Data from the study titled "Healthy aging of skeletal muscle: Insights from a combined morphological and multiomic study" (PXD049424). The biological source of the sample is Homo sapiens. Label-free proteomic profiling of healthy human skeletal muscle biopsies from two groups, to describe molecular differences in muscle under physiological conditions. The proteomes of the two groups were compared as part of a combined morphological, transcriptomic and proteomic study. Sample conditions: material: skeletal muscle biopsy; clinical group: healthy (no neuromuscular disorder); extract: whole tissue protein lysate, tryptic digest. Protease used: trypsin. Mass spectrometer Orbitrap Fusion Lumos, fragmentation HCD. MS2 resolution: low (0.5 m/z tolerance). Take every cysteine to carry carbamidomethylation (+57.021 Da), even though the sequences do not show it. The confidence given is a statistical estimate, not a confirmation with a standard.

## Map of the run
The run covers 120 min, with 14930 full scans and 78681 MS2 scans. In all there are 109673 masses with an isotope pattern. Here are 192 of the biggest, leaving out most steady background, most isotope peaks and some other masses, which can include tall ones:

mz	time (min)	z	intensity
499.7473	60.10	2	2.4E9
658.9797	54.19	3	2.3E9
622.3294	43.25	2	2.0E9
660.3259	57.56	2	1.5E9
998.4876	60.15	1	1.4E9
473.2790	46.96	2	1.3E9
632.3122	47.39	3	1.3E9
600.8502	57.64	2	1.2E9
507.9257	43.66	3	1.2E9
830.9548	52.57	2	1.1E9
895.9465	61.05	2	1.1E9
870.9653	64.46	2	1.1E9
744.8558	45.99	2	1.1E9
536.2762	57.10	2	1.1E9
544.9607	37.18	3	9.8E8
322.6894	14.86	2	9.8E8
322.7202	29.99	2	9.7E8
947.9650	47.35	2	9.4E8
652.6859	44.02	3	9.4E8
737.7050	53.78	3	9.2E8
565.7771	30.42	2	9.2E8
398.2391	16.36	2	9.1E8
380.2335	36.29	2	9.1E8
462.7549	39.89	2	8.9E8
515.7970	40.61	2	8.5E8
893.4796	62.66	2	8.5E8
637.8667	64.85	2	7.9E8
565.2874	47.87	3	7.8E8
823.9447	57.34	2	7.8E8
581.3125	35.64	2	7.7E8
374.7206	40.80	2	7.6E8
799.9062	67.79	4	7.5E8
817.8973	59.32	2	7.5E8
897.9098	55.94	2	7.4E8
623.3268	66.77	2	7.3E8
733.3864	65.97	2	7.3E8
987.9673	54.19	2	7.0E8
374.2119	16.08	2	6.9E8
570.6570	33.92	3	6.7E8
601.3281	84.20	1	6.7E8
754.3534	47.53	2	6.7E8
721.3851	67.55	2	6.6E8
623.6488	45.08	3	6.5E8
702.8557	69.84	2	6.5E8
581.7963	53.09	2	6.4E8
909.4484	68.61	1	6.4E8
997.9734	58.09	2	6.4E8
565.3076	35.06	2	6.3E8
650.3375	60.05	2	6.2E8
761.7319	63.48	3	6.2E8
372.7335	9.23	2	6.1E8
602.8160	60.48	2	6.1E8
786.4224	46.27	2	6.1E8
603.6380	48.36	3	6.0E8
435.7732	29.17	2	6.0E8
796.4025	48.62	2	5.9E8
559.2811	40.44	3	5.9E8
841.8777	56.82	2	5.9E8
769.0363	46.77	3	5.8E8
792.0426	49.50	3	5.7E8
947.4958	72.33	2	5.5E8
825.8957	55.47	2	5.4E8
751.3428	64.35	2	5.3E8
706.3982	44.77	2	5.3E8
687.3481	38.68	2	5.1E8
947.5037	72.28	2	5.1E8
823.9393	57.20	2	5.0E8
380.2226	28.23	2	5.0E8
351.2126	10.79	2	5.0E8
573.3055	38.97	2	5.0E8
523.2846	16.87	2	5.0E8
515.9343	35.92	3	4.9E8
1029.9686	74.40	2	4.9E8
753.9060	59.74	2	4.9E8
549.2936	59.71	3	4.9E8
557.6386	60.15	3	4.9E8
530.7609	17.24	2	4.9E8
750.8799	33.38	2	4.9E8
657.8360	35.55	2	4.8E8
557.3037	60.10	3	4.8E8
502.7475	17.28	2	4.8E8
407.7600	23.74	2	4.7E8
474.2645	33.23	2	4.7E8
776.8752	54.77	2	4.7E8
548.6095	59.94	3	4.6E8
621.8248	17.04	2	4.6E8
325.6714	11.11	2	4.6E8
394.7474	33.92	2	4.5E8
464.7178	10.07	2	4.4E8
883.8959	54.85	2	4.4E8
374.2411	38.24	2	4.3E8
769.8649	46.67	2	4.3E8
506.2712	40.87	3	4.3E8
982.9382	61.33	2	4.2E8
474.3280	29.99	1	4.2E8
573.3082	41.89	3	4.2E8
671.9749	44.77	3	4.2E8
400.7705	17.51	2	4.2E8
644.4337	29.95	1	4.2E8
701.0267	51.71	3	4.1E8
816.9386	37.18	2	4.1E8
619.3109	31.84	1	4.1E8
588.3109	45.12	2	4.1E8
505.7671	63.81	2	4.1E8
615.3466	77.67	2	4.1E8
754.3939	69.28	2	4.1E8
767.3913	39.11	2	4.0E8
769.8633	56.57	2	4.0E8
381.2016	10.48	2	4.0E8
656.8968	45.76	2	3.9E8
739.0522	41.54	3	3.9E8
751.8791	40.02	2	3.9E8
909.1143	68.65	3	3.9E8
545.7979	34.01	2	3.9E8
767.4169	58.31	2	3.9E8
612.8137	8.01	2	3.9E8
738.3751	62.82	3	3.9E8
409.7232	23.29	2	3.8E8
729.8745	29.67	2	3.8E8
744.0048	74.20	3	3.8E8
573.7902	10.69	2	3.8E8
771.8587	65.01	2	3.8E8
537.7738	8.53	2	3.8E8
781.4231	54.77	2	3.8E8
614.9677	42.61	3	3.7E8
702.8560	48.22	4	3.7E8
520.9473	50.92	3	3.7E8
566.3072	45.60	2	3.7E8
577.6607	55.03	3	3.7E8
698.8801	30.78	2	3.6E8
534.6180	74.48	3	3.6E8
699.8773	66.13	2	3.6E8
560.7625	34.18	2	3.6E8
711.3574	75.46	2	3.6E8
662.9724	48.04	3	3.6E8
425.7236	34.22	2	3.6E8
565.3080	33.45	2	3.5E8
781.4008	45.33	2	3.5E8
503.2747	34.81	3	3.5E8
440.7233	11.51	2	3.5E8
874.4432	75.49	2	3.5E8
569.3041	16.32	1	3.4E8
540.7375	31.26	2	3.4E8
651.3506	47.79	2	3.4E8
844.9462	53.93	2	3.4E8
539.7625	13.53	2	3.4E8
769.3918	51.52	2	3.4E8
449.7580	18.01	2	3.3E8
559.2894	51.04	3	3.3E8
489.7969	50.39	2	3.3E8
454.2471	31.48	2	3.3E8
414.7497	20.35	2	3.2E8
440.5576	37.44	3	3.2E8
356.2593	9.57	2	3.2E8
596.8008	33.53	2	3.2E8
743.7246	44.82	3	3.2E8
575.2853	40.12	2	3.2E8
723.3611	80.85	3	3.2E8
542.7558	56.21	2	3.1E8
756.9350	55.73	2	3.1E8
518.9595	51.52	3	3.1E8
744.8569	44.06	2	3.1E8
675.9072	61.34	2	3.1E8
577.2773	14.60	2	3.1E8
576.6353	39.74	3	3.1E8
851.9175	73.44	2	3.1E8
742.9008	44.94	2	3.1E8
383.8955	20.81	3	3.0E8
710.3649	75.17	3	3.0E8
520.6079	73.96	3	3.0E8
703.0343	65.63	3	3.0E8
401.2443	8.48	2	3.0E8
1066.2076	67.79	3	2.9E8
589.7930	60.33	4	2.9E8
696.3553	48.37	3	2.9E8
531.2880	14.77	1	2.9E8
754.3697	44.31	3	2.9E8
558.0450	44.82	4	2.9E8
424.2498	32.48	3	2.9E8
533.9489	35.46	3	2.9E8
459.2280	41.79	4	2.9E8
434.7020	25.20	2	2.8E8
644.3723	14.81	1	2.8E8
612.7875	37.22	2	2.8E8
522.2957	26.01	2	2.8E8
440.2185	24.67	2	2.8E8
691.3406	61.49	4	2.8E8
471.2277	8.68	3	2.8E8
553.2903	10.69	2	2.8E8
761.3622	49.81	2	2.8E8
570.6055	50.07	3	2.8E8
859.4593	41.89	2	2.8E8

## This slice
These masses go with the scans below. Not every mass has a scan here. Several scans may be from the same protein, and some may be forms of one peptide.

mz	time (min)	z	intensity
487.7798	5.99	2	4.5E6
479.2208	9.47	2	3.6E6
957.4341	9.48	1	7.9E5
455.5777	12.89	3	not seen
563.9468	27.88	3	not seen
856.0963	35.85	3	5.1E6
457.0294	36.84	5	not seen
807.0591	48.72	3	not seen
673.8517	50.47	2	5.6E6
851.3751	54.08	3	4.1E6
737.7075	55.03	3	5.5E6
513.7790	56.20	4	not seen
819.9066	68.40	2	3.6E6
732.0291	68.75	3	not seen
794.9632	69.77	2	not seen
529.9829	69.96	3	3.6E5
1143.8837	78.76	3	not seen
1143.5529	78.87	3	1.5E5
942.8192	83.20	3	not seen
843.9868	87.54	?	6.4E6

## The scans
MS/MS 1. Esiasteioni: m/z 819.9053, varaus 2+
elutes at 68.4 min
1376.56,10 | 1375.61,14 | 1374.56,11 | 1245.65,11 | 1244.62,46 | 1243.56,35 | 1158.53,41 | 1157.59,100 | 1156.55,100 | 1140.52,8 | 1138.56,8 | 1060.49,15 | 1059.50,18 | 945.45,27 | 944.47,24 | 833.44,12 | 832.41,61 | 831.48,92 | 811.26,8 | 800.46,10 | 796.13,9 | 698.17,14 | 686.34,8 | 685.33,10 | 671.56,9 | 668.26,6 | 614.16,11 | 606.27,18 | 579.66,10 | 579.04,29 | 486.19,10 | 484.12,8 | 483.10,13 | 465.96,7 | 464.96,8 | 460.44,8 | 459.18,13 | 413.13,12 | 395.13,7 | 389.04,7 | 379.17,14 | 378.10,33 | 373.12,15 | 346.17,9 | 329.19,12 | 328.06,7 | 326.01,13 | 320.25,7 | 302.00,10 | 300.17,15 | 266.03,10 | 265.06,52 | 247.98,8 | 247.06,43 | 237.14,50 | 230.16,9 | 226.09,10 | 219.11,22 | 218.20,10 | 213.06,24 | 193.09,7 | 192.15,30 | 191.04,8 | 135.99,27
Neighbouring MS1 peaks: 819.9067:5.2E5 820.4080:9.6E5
Fragment matches:
y2 +AK 218.20
y3 +Q 346.17
y4 +L 459.18
y5 +F 606.27
y7 +PQ 831.48
y8 +L 944.47
y9 +D 1059.50
y10 +P 1156.55
y10^2 579.04
y11 +S 1243.56
y12 +M 1374.56
b2 +YT 265.06
b4 +MS 483.10
y3-H2O 328.06
y3-NH3 329.19
y10-H2O 1138.56
b2-H2O 247.06
b3-H2O 378.10
b4-H2O 464.96
a2 237.14
y7 13C 832.41
y9 13C 1060.49
Assignment: YTMSPDLPQFLQAK
Match confidence: strong
Competing matches: nothing close
From: Nebulin (NEB, P20929)

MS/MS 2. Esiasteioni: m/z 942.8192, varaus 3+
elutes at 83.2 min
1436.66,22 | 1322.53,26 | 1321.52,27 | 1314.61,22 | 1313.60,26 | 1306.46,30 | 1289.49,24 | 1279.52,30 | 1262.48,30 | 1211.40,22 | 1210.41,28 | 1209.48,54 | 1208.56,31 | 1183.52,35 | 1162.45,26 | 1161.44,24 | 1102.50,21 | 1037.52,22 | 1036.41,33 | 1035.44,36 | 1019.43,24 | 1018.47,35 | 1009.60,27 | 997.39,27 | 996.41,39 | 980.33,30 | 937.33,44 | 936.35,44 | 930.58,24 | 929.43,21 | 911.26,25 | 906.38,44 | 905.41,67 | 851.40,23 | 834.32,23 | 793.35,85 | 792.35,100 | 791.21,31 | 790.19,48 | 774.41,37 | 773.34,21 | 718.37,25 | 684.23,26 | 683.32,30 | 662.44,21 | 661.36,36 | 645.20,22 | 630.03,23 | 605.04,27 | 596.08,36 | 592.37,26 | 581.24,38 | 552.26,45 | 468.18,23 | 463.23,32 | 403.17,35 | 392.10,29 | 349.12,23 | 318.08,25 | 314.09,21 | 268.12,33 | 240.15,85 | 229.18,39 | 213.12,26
Fragment matches:
y3 +SDK 349.12
y5 +TM 581.24
y8 +N[Deamidated]QI 937.33
y9 +V 1036.41
y11 +SR 1279.52
y21^3 792.35
b5 552.26
b6 +M 683.32
b9 +PDT 996.41
b11 +PD 1208.56
b12 +I 1321.52
b12^2 661.36
b13^2 +L 718.37
b14^2 +L 774.41
b11^2 or y16-H2O^3 605.04
b9 13C 997.39
y9 13C 1037.52
b12 13C 1322.53
Assignment: TTIHVMPDTPDILLSRVN[Deamidated]QITMSDK
Match confidence: moderate
Competing matches: TTIHVMPDTPDILLSRVNQ[Deamidated]ITMSDK (very weak)
From: Nebulin (NEB, P20929)

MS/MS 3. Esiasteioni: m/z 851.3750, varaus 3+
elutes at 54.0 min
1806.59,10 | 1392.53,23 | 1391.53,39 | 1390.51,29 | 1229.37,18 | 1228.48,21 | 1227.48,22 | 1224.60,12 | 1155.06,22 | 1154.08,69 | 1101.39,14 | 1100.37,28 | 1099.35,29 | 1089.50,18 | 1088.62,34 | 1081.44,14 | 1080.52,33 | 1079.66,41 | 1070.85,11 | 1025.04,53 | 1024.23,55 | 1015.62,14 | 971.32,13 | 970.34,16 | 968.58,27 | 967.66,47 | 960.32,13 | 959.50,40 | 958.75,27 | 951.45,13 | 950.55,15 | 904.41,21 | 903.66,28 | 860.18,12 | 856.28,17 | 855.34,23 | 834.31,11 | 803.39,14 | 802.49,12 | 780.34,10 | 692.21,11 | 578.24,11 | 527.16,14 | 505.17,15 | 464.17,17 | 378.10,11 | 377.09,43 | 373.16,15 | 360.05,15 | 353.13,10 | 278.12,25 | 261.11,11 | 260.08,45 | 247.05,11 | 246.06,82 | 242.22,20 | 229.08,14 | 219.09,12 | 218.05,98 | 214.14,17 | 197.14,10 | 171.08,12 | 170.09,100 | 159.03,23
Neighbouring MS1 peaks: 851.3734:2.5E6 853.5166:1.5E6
Fragment matches:
y2 +MK 278.12
y3 +W 464.17
y4 +N 578.24
y5 +N 692.21
y6 +Y 855.34
y7 +D 970.34
y8 +E 1099.35
y9 +K 1227.48
y10 +Y 1390.51
y12^2 +NV 802.49
y13^2 +D 860.18
y14^2 +S 903.66
y15^2 +Q 967.66
y16^2 +I 1024.23
b2 +NM 246.06
b3 +M 377.09
b4 +Q 505.17
y2-H2O 260.08
b2-NH3 229.08
b3-NH3 360.05
a2 218.05
imm W 159.03
b3 13C 378.10
Assignment: NMMQIQSDNVYKEDYNNWMK with an M+1 precursor
Match confidence: moderate
Competing matches: NMMQIQ[Deamidated]SDNVYKEDYNNWMK (very weak); NMMQIQSDN[Deamidated]VYKEDYNNWMK (very weak)
From: Nebulin (NEB, P20929)

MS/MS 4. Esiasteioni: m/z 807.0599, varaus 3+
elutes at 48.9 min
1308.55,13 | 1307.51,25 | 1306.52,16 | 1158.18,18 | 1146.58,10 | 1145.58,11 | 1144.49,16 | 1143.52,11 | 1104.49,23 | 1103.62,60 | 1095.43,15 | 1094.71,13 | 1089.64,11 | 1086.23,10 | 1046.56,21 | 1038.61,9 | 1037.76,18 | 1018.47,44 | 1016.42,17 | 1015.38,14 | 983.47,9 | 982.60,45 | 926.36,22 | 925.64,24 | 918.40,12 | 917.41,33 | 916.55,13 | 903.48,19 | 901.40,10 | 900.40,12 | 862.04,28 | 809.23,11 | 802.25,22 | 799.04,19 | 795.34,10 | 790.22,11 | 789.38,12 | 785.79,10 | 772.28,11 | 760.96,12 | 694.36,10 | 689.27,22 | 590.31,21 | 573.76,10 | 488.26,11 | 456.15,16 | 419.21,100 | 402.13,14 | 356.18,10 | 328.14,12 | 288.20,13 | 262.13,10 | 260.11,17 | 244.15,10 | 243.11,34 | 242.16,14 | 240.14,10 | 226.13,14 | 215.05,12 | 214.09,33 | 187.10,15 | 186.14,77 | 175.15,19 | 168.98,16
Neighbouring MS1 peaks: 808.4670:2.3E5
Fragment matches:
y2 +LK 260.11
y6 772.28
y7 +E 901.40
y8 +D 1016.42
y9 +K 1144.49
y10 +Y 1307.51
y12^2 +NV 760.96
y14^2 +SD 862.04
y15^2 +Q 926.36
y16^2 +I 982.60
y17^2 +Q 1046.56
y18^2 +N 1103.62
b2 +NV 214.09
b3 +N 328.14
b4 +Q 456.15
y2-H2O 242.16
y2-NH3 243.11
a2 186.14
y15-H2O^2 or y15-NH3^2 917.41
y9 13C 1145.58
y10 13C 1308.55
Assignment: NVNQIQSDNVYKDEYN[Deamidated]SFLK
Match confidence: moderate
Competing matches: NVNQIQSDN[Deamidated]VYKDEYNSFLK (very weak)
The doubt is over which residue is modified.
From: Nebulin (NEB, P20929)

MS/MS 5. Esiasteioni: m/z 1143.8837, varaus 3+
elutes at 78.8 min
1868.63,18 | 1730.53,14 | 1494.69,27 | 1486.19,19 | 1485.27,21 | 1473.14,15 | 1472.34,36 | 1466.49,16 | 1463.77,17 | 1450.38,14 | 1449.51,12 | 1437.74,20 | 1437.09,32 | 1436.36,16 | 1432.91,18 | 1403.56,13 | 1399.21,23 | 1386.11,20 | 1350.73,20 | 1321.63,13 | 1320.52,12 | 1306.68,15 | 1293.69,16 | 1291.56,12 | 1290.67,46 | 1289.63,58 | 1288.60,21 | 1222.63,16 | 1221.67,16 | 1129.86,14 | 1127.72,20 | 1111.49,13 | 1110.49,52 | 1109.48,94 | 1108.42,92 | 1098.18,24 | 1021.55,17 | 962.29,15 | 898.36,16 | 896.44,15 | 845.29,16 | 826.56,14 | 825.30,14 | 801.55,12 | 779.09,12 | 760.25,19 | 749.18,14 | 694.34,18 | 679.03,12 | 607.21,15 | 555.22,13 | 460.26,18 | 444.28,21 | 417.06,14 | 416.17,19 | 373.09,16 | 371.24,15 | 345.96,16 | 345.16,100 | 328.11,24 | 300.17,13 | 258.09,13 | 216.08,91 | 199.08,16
Fragment matches:
y4 460.26
y5 +F 607.21
y6 +S 694.34
y7 +M 825.30
y8 +A 896.44
y10 +PD 1108.42
y11 +L 1221.67
y13 +NM 1466.49
y19^2 1098.18
b2 +SQ 216.08
b3 +E 345.16
b4 +V 444.28
b8 801.55
b22^3 845.29
b26^2 1485.27
b2-NH3 199.08
b3-NH3 328.11
b9-NH3 898.36
b23-H2O^2 1293.69
a4 416.17
a12 1321.63
Assignment: SQEVATNANYRN[Deamidated]VIHTYNMLPDAMSFELAK with an M+1 precursor
Match confidence: very weak
Competing matches: SQEVATNANYRNVIHTYNMLPDAMSFELAK with an M+2 precursor (very weak); SQEVATNAN[Deamidated]YRNVIHTYNMLPDAMSFELAK with an M+1 precursor (very weak); SQEVATN[Deamidated]ANYRNVIHTYNMLPDAMSFELAK with an M+1 precursor (very weak)
Deamidation and a 13C precursor both add about 1 Da.
From: Nebulin (NEB, P20929), if the peptide is right

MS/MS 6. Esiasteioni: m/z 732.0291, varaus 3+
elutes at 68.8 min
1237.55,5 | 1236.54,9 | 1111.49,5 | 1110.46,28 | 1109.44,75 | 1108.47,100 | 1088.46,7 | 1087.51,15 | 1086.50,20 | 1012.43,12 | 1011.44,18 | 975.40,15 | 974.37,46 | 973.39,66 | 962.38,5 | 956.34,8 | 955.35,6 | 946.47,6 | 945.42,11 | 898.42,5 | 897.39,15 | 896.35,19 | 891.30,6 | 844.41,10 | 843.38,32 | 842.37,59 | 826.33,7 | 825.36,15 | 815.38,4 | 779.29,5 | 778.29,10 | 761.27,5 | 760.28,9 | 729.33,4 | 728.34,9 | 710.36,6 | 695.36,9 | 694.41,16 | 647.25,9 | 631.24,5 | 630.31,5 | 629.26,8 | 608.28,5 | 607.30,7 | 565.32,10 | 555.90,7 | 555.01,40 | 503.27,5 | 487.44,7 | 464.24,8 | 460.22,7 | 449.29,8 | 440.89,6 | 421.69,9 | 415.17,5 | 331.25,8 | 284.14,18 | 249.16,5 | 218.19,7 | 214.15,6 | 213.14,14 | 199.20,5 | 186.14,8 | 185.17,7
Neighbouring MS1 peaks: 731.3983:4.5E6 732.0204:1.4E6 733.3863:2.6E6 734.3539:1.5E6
Fragment matches:
y2 +AK 218.19
y3 +L 331.25
y4 +E 460.22
y5 +F 607.30
y6 +S 694.41
y7 +M 825.36
y8 +A 896.35
y9 +D 1011.44
y10 +P 1108.47
y10^2 555.01
y14^2 815.38
b4 464.24
b5 +T 565.32
b6 +Y 728.34
b7 +N 842.37
b7^2 421.69
b8 +M 973.39
b9 +L 1086.50
b6-H2O 710.36
b8-H2O 955.35
b8-NH3 956.34
a2 186.14
a8 945.42
y6 13C 695.36
b6 13C 729.33
y7 13C 826.33
b7 13C 843.38
b8 13C 974.37
y9 13C 1012.43
b9 13C 1087.51
y10 13C 1109.44
Assignment: NVIHTYNMLPDAMSFELAK
Match confidence: very strong
Competing matches: nothing close
From: Nebulin (NEB, P20929)

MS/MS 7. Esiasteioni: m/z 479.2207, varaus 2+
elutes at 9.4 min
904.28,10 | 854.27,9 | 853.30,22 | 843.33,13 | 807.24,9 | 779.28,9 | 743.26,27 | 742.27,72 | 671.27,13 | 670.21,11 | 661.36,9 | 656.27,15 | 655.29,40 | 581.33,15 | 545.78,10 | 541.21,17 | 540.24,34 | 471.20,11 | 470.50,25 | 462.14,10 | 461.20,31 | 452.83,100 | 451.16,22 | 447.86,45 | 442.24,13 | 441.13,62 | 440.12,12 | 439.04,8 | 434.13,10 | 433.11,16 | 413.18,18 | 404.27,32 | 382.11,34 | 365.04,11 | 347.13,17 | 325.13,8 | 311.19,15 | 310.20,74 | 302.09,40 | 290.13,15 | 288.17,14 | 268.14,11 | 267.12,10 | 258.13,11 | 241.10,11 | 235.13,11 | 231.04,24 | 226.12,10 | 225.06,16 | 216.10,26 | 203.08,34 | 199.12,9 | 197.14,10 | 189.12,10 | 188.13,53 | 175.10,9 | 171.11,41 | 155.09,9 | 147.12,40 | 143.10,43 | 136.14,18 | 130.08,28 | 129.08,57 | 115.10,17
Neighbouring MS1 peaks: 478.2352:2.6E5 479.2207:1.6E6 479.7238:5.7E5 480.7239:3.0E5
Fragment matches:
y1 +K 147.12
y2 +Y 310.20
y3 +M 441.13
y4 +V 540.24
y5 +D 655.29
y6 +S 742.27
y7 +T 843.33
b2 +NT 216.10
y1-H2O 129.08
b2-NH3 199.12
a2 188.13
imm Y 136.14
y3 13C 442.24
y5 13C 656.27
y6 13C 743.26
Assignment: NTSDVMYK
Match confidence: very strong
Competing matches: nothing close
From: Nebulin (NEB, P20929)

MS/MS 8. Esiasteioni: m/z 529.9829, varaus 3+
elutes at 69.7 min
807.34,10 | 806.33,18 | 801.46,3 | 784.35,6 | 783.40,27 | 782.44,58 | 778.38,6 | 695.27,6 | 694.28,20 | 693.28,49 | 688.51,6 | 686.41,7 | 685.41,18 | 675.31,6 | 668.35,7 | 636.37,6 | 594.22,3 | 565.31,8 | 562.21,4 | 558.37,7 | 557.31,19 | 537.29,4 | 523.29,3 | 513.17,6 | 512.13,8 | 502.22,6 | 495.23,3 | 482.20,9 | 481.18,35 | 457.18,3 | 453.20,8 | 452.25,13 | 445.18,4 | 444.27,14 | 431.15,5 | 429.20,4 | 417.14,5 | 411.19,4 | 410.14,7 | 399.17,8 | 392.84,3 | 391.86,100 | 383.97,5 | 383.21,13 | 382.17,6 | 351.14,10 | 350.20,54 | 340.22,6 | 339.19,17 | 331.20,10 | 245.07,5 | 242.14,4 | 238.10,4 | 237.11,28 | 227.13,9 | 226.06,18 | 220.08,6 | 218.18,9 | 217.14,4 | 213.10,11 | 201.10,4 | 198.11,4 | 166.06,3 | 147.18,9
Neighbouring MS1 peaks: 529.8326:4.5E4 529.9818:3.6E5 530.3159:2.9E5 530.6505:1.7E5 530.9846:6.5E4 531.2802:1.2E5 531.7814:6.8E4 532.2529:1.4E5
Fragment matches:
y1 +K 147.18
y2 +A 218.18
y3 +L 331.20
y4 +I 444.27
y5 +I 557.31
y6 +Q 685.41
y7 +P 782.44
y7^2 391.86
b2 +VH 237.11
b3 +I 350.20
b4 +M 481.18
b6 +PD 693.28
b7 +I 806.33
b8^2 +P 452.25
y2-NH3 201.10
b6-H2O 675.31
b3 13C 351.14
y4 13C 445.18
b4 13C 482.20
y5 13C 558.37
y6 13C 686.41
b6 13C 694.28
y7 13C 783.40
b7 13C 807.34
Assignment: VHIMPDIPQIILAK
Match confidence: very strong
Competing matches: nothing close
From: Nebulin (NEB, P20929)

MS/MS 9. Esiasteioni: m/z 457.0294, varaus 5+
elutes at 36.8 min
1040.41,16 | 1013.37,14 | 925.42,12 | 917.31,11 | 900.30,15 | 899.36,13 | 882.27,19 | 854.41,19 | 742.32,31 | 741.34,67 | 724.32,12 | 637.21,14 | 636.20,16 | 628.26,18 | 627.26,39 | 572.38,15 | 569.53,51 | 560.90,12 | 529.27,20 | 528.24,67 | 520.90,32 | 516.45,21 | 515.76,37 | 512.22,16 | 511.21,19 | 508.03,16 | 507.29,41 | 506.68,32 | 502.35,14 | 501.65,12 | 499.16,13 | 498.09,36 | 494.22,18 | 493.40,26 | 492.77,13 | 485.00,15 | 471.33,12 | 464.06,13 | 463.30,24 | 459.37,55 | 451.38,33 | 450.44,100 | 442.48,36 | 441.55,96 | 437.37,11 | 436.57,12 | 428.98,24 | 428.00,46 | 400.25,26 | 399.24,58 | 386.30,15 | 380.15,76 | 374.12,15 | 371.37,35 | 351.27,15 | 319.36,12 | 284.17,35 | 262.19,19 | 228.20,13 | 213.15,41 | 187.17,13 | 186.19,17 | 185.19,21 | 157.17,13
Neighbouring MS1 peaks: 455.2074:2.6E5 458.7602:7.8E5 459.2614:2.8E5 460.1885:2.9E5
Fragment matches:
y2 +SR 262.19
y3 +H 399.24
y4 +E 528.24
y5 +V 627.26
y6 +N 741.34
y6^2 371.37
y7 +L 854.41
y8 +A 925.42
y8^2 463.30
y9 +D 1040.41
y9^2 520.90
y10^2 +P 569.53
y10^3 380.15
b7 917.31
b7^2 459.37
b8^2 +L 515.76
b9^2 +L 572.38
y4-NH3 511.21
b5-NH3 636.20
b7-H2O 899.36
b7-NH3 900.30
y4 13C 529.27
y5 13C 628.26
y6 13C 742.32
Assignment: QSYHHYTLLPDALNVEHSR with an M+1 precursor
Match confidence: very strong
Competing matches: nothing close
From: Nebulin (NEB, P20929)

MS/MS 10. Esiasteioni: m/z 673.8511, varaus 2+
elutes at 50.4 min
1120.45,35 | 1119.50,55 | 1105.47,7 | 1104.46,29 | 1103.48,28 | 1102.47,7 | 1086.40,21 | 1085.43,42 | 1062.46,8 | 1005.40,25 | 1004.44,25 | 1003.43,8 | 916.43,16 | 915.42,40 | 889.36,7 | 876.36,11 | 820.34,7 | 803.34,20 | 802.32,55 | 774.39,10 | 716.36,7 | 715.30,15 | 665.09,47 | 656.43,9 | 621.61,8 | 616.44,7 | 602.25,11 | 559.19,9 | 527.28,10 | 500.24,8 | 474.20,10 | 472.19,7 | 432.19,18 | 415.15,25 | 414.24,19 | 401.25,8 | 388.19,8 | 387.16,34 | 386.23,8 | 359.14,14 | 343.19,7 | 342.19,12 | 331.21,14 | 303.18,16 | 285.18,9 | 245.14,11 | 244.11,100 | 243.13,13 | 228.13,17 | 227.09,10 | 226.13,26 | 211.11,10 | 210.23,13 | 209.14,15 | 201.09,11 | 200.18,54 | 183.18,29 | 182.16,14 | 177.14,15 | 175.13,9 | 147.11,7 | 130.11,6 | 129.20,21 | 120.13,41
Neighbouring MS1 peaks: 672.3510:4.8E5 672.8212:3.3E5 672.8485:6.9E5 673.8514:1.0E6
Fragment matches:
y1 +K 147.11
y2 +P 244.11
y3 +D 359.14
y4 +D 474.20
y5 +Q 602.25
y6 +L 715.30
y7 +S 802.32
y8 +L 915.42
y9 +F 1062.46
y10 +G 1119.50
b2 +QV 228.13
b3 +G 285.18
b4 +F 432.19
b10 1103.48
y2-H2O 226.13
y3-NH3 342.19
y10-NH3 1102.47
b4-H2O 414.24
b4-NH3 415.15
b5-H2O 527.28
b10-H2O 1085.43
a2 200.18
precursor-H2O^2 665.09
imm F 120.13
y6 13C 716.36
y7 13C 803.34
y8 13C 916.43
b10-H2O 13C 1086.40
y10 13C 1120.45
Assignment: QVGFLSLQDDPK
Match confidence: very strong
Competing matches: nothing close
From: Nebulin (NEB, P20929)

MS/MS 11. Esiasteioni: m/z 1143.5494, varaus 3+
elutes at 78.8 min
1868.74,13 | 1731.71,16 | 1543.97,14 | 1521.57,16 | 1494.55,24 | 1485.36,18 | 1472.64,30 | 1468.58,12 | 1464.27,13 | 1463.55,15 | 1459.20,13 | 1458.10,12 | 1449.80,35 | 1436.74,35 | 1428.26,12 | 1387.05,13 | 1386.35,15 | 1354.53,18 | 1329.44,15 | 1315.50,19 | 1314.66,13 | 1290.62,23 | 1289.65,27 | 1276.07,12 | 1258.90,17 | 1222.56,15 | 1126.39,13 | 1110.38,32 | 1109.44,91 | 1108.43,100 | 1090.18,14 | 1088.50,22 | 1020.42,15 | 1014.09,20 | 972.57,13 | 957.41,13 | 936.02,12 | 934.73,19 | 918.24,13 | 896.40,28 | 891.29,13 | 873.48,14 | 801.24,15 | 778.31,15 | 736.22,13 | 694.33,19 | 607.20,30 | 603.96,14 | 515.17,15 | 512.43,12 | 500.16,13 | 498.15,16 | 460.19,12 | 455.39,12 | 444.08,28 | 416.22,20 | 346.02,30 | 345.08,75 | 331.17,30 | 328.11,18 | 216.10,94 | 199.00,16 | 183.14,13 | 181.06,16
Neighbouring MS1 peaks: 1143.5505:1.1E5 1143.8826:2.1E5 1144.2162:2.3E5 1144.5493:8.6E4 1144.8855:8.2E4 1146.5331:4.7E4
Fragment matches:
y3 +LAK 331.17
y4 +E 460.19
y5 +F 607.20
y6 +S 694.33
y8 +AM 896.40
y10 +PD 1108.43
y15 1731.71
y16 +H 1868.74
y16^2 934.73
y22^2 1314.66
y25^2 +TNA 1458.10
b2 +SQ 216.10
b3 +E 345.08
b4 +V 444.08
b5 +A 515.17
b8 +TNA 801.24
b26^2 1485.36
b2-NH3 199.00
b3-NH3 328.11
b5-NH3 498.15
Assignment: SQEVATNANYRNVIHTYN[Deamidated]MLPDAMSFELAK
Match confidence: weak
Competing matches: SQEVATNANYR[Deamidated]NVIHTYNMLPDAMSFELAK (very weak); SQEVATNANYRN[Deamidated]VIHTYNMLPDAMSFELAK (very weak)
The doubt is over which residue is modified.
From: Nebulin (NEB, P20929), if the peptide is right

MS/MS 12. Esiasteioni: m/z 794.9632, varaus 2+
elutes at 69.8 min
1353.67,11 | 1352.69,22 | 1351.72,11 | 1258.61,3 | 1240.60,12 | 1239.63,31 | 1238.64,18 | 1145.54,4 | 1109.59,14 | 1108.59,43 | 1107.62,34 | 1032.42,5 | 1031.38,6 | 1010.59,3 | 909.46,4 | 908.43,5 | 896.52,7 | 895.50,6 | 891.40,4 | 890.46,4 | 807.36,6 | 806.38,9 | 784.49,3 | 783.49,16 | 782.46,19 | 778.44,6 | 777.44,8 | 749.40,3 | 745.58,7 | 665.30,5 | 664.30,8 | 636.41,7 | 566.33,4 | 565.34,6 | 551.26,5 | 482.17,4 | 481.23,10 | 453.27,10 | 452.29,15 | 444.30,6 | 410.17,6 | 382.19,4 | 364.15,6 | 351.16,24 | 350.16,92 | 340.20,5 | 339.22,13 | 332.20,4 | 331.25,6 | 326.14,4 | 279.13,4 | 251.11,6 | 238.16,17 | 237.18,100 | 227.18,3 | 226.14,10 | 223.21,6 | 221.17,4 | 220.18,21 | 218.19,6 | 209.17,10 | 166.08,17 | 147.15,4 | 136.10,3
Compared with scan 8, this peptide measures about 0.98 Da heavier. Recurring here: that scan's b3, b4, b7, b8^2, y1, y2, y3 and y4.
Fragment matches:
y1 +K 147.15
y2 +A 218.19
y3 +L 331.25
y4 +I 444.30
y7 +PQ[Deamidated]I 783.49
y8 +I 896.52
y10 +PD 1108.59
y11 +M 1239.63
y12 +I 1352.69
y13^2 +H 745.58
b2 +VH 237.18
b3 +I 350.16
b4 +M 481.23
b7 +PDI 806.38
b8^2 +P 452.29
b9 +Q[Deamidated] 1032.42
b10 +I 1145.54
b11 +I 1258.61
a2 209.17
b3 13C 351.16
b4 13C 482.17
y7 13C 784.49
y10 13C 1109.59
Assignment: VHIMPDIPQ[Deamidated]IILAK
Match confidence: strong
Competing matches: nothing close
From: Nebulin (NEB, P20929)

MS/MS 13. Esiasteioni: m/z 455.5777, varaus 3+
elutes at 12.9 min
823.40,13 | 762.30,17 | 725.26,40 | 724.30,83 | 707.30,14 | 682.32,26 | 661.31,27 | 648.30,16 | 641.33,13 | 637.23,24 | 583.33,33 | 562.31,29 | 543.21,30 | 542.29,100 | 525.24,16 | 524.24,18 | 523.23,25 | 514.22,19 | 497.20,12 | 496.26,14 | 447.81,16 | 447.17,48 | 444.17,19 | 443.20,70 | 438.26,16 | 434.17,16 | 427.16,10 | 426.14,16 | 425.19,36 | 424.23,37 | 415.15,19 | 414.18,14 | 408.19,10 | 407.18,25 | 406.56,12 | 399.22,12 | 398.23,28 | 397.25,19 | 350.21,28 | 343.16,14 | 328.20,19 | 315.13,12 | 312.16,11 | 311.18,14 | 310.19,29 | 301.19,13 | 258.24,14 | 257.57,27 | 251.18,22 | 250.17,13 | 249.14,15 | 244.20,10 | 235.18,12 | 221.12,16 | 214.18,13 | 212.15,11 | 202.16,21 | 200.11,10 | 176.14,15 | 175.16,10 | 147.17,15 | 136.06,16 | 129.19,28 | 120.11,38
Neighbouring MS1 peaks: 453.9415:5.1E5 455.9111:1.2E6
Fragment matches:
y1 +K 147.17
y2 +Y 310.19
y3 +N 424.23
y4 +V 523.23
y5 +N 637.23
y6 +S 724.30
y7 +V 823.40
y10^2 +QDV 583.33
b2 +KA 200.11
b3 +Q 328.20
b4 +D 443.20
b5 +V 542.29
b6 +V 641.33
y3-NH3 407.18
imm Y 136.06
b4 13C 444.17
b5 13C 543.21
y6 13C 725.26
Assignment: KAQDVVSNVNYK
Match confidence: very strong
Competing matches: nothing close
From: Nebulin (NEB, P20929)

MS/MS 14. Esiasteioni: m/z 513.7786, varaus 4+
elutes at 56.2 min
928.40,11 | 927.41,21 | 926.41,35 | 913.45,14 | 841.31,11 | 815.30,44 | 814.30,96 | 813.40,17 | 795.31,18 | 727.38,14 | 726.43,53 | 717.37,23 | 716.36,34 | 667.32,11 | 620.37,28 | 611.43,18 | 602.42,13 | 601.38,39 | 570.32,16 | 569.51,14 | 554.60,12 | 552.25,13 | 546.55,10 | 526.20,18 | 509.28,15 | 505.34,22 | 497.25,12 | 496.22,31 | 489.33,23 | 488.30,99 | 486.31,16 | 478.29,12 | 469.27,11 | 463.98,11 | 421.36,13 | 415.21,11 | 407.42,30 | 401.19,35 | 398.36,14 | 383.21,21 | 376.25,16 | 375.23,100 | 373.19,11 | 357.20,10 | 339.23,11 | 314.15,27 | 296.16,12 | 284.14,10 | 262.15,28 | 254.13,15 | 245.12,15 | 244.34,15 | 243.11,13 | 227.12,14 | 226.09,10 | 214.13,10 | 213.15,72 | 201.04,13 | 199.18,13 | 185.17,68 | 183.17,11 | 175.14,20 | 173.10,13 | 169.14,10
Fragment matches:
y1 +R 175.14
y2 +S 262.15
y3 +L 375.23
y4 +L 488.30
y5 +I 601.38
y6 +D 716.36
y7 +P 813.40
y7^2 407.42
b3^2 +DKT 173.10
b7^2 398.36
b8 +M 926.41
b13^2 726.43
y3-H2O 357.20
b2-H2O 226.09
b2-NH3 227.12
b11-H2O^2 611.43
y2-NH3 or y4^2 245.12
b11^2 or y11-H2O^2 620.37
precursor-H2O^4 509.28
y3 13C 376.25
y4 13C 489.33
y5 13C 602.42
b8 13C 927.41
Assignment: DKTTIHVMPDTPDILLSR
Match confidence: strong
Competing matches: nothing close
From: Nebulin (NEB, P20929)

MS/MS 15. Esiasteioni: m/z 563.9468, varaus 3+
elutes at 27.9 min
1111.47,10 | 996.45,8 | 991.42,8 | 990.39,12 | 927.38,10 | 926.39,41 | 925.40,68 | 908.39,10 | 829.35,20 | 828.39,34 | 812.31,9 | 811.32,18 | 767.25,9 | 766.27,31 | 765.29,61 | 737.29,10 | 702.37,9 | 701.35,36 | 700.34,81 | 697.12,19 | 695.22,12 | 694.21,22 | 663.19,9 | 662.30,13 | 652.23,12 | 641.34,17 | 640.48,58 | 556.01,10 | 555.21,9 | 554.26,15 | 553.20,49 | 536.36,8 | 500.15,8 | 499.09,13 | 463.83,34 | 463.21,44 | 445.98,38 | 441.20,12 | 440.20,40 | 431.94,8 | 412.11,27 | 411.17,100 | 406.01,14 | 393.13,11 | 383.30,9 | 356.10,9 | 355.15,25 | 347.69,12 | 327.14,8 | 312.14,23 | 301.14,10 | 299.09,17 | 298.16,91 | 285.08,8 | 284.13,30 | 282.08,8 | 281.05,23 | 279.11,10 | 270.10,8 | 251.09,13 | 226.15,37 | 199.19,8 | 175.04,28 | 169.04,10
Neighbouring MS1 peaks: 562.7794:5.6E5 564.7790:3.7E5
Fragment matches:
y1 +R 175.04
y2 +H 312.14
y3 +Q 440.20
y4 +I 553.20
y5 +F 700.34
y6 +Q 828.39
y7 +P 925.40
y7^2 463.21
y8 +A 996.45
y9 +D 1111.47
y11^2 +PA 640.48
y12^2 +I 697.12
b2 +CH 298.16
b3 +I 411.17
b6 +PAD 694.21
b6^2 347.69
b7^2 +A 383.30
b8^2 +P 431.94
b9 +Q 990.39
y4-NH3 536.36
y7-NH3 908.39
y8-NH3^3 327.14
b3-H2O 393.13
a2 270.10
b7 or y13^2 765.29
b3 13C 412.11
y3 13C 441.20
y4 13C 554.26
b6 13C 695.22
y5 13C 701.35
y6 13C 829.35
y7 13C 926.39
b9 13C 991.42
Assignment: CHIPADAPQFIQHR
Match confidence: very strong
Competing matches: nothing close
From: Nebulin (NEB, P20929)

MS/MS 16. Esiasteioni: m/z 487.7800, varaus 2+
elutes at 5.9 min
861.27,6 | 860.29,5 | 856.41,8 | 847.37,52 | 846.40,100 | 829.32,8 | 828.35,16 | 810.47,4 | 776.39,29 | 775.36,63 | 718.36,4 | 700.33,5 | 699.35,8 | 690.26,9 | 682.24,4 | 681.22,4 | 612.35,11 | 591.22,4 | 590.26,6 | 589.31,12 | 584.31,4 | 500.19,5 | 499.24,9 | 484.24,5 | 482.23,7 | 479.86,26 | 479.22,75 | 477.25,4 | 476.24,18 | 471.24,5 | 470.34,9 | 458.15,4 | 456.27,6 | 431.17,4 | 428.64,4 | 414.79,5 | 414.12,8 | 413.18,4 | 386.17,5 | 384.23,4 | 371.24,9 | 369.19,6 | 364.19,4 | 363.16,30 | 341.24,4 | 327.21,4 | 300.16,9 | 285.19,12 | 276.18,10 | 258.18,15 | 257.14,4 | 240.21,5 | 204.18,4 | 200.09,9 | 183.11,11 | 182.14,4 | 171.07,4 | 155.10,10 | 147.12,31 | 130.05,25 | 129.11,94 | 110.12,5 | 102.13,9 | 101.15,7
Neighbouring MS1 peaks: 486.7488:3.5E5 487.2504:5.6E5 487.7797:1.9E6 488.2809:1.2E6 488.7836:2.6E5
Fragment matches:
y1 +K 147.12
y2 +E 276.18
y3 +S 363.16
y4 +L 476.24
y5 +I 589.31
y6 +E 718.36
y7 +G 775.36
y8 +A 846.40
b2 +KA 200.09
b3 +G 257.14
b4 +E 386.17
b5 +I 499.24
b6 +L 612.35
b7 +S 699.35
b8 +E 828.35
y1-H2O 129.11
y2-H2O 258.18
y4-H2O 458.15
b2-H2O 182.14
b2-NH3 183.11
b3-NH3 240.21
b4-NH3 369.19
b5-NH3 482.23
b8-H2O 810.47
a1 101.15
a6 584.31
precursor-H2O^2 479.22
y3 13C 364.19
y4 13C 477.25
y5 13C 590.26
y7 13C 776.39
b8 13C 829.32
y8 13C 847.37
Assignment: KAGEILSEK
Match confidence: weak
Competing matches: KAGELISEK (weak)
Mass alone cannot separate the I and L versions.
From: Nebulin (NEB, P20929) (or a close relative)

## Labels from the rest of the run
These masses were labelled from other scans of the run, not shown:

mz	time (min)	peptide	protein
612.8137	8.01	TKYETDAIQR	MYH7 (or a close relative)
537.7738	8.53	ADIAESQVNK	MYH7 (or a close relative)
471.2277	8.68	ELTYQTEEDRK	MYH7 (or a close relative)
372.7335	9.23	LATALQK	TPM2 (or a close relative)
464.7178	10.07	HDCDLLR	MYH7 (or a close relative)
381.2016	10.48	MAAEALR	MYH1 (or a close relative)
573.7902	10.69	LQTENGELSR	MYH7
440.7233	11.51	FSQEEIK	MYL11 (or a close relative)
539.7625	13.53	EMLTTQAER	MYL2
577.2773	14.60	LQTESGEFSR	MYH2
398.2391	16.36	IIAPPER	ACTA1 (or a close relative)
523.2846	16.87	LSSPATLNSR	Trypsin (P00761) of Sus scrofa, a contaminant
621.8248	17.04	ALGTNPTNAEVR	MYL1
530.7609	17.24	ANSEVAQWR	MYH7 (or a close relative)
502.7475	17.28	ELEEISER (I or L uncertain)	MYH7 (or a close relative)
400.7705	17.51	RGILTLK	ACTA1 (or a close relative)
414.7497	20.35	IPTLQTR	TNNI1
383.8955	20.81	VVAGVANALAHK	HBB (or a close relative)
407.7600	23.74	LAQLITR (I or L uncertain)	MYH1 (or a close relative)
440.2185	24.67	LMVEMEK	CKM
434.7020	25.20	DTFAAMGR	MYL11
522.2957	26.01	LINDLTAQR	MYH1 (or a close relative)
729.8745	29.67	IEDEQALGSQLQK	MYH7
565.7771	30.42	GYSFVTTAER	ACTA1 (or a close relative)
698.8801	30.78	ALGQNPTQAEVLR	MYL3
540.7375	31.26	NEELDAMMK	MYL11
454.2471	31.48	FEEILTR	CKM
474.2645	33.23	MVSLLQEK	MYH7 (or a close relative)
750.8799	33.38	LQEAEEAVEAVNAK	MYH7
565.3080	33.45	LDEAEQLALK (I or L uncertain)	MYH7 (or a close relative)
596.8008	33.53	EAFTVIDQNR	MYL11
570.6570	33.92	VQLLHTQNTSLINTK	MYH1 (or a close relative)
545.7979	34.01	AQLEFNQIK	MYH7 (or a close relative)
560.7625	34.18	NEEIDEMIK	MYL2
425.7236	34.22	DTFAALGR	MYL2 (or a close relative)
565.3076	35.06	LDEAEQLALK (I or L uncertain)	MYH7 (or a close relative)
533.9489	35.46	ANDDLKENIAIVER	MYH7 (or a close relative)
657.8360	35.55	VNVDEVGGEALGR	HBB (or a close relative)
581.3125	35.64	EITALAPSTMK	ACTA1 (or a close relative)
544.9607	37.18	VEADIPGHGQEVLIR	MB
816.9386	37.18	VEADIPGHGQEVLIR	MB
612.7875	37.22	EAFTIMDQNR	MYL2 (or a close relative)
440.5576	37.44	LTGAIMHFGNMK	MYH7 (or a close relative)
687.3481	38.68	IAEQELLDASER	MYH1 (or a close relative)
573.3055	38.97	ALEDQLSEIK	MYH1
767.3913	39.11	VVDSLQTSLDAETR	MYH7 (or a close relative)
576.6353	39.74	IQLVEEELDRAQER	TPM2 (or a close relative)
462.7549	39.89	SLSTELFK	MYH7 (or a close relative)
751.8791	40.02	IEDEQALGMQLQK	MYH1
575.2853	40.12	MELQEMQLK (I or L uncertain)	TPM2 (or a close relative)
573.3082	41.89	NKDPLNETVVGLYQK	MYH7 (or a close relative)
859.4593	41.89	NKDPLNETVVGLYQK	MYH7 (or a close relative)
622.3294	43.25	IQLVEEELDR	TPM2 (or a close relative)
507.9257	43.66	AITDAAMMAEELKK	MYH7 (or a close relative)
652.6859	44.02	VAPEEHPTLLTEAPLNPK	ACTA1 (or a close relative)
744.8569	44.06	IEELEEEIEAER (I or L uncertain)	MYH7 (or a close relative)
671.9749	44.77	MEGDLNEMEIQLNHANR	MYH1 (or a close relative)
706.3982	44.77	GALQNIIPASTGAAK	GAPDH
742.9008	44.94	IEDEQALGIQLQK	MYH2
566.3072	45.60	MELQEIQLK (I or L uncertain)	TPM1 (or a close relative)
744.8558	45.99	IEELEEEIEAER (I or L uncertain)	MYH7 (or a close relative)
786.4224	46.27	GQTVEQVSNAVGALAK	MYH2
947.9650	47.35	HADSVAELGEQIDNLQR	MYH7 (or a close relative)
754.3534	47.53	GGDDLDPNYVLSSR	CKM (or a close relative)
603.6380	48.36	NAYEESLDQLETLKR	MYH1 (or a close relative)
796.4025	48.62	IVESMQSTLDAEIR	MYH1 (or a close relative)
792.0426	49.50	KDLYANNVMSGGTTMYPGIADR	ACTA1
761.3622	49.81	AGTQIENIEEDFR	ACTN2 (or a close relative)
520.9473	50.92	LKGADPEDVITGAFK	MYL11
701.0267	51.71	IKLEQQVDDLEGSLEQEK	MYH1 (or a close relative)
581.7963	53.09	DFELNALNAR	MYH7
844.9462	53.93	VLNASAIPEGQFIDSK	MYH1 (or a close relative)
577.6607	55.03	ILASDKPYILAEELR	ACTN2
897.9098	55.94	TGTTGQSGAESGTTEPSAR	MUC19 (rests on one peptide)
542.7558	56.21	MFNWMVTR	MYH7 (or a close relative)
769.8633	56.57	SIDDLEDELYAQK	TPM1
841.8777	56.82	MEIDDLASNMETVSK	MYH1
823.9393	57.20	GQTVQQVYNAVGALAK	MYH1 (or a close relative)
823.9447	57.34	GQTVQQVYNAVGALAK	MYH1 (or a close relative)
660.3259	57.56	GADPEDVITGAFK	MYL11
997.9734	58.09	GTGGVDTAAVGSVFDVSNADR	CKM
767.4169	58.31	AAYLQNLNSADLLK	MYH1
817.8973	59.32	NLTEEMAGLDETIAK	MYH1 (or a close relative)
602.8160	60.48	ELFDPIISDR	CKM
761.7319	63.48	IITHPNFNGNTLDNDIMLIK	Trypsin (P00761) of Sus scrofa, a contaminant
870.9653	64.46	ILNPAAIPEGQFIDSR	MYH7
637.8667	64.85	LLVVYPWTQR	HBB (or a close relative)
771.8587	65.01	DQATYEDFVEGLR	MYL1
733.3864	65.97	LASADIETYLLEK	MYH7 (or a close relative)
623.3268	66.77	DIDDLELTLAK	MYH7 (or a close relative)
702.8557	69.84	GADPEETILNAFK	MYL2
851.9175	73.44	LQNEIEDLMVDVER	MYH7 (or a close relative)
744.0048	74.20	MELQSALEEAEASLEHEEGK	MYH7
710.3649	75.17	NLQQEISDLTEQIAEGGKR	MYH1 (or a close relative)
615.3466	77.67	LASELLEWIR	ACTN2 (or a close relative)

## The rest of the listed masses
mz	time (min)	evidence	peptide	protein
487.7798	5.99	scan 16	KAGEILSEK (I or L uncertain)	NEB (or a close relative)
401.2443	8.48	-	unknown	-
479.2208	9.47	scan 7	NTSDVMYK	NEB
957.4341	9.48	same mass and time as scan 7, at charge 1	NTSDVMYK	NEB
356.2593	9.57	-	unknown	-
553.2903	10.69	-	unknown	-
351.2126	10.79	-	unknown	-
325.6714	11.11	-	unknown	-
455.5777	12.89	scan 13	KAQDVVSNVNYK	NEB
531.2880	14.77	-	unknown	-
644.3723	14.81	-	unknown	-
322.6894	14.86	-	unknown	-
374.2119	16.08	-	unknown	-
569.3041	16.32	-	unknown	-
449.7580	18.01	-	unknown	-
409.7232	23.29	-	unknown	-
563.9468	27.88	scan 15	CHIPADAPQFIQHR	NEB
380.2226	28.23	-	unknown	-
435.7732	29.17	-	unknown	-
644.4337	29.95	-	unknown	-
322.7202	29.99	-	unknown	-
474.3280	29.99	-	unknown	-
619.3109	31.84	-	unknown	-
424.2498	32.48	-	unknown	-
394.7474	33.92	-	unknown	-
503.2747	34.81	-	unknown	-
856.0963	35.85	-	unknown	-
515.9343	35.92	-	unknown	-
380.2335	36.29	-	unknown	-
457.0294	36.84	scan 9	QSYHHYTLLPDALNVEHSR with an M+1 precursor	NEB
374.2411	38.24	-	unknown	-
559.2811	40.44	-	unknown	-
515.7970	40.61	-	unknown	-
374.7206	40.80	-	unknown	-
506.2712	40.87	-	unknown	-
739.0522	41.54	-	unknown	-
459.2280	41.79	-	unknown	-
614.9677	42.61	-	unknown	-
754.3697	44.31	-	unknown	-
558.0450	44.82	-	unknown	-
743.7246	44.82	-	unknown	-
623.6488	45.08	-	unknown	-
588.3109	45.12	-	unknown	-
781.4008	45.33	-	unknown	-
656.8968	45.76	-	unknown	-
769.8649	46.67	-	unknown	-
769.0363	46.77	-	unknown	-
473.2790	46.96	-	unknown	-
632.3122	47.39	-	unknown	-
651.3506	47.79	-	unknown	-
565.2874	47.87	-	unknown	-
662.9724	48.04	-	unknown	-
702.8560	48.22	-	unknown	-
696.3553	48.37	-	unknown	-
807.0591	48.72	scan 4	NVNQIQSDNVYKDEYN[Deamidated]SFLK (site uncertain)	NEB
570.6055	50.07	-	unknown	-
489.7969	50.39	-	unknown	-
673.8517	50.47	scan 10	QVGFLSLQDDPK	NEB
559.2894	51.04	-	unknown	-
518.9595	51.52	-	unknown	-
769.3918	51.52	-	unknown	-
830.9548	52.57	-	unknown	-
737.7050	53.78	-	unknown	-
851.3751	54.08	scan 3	NMMQIQSDNVYKEDYNNWMK with an M+1 precursor (modification uncertain)	NEB
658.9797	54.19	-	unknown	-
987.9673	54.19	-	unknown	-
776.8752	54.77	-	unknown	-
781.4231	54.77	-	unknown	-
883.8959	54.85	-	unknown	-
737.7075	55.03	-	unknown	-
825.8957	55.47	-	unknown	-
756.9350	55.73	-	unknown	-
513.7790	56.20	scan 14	DKTTIHVMPDTPDILLSR	NEB
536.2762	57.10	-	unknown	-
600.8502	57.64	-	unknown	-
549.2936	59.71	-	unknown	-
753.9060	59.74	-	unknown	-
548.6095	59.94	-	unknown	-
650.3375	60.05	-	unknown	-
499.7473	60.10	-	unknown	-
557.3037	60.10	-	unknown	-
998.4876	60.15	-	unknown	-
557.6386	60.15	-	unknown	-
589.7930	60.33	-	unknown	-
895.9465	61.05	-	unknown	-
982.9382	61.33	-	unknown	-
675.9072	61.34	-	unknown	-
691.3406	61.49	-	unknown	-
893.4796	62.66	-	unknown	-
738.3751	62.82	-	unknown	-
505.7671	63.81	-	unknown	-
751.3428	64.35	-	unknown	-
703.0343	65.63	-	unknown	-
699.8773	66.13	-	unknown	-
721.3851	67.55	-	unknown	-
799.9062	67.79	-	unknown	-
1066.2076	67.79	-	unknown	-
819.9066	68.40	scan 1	YTMSPDLPQFLQAK	NEB
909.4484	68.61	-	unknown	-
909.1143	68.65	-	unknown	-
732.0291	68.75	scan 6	NVIHTYNMLPDAMSFELAK	NEB
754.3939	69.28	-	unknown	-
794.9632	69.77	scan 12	VHIMPDIPQ[Deamidated]IILAK	NEB
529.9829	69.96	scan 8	VHIMPDIPQIILAK	NEB
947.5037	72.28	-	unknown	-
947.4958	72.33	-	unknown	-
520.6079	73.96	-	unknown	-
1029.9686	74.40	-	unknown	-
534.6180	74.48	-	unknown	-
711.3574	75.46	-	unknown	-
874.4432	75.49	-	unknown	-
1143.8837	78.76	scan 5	SQEVATNANYRN[Deamidated]VIHTYNMLPDAMSFELAK with an M+1 precursor (only a guess)	NEB, if the peptide is right
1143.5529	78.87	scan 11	SQEVATNANYRNVIHTYN[Deamidated]MLPDAMSFELAK (only a guess)	NEB, if the peptide is right
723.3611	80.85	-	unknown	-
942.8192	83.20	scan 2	TTIHVMPDTPDILLSRVN[Deamidated]QITMSDK (uncertain)	NEB
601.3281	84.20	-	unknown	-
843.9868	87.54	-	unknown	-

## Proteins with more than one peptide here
- Scans 1, 2, 3, 4, 6, 7, 8, 9, 10, 12, 13, 14, 15 and 16: 13 peptides of Nebulin (NEB, P20929). These scans cover residues 591-598, 784-797, 1151-1162, 1182-1201, 1272-1285, 1426-1445, 1587-1598, 1651-1669, 1706-1714, 1756-1782, 1895-1913 and 2004-2017 of its 8525 residues. 1 of the peptides could also come from a close relative. Scans 5 and 11 may belong here too.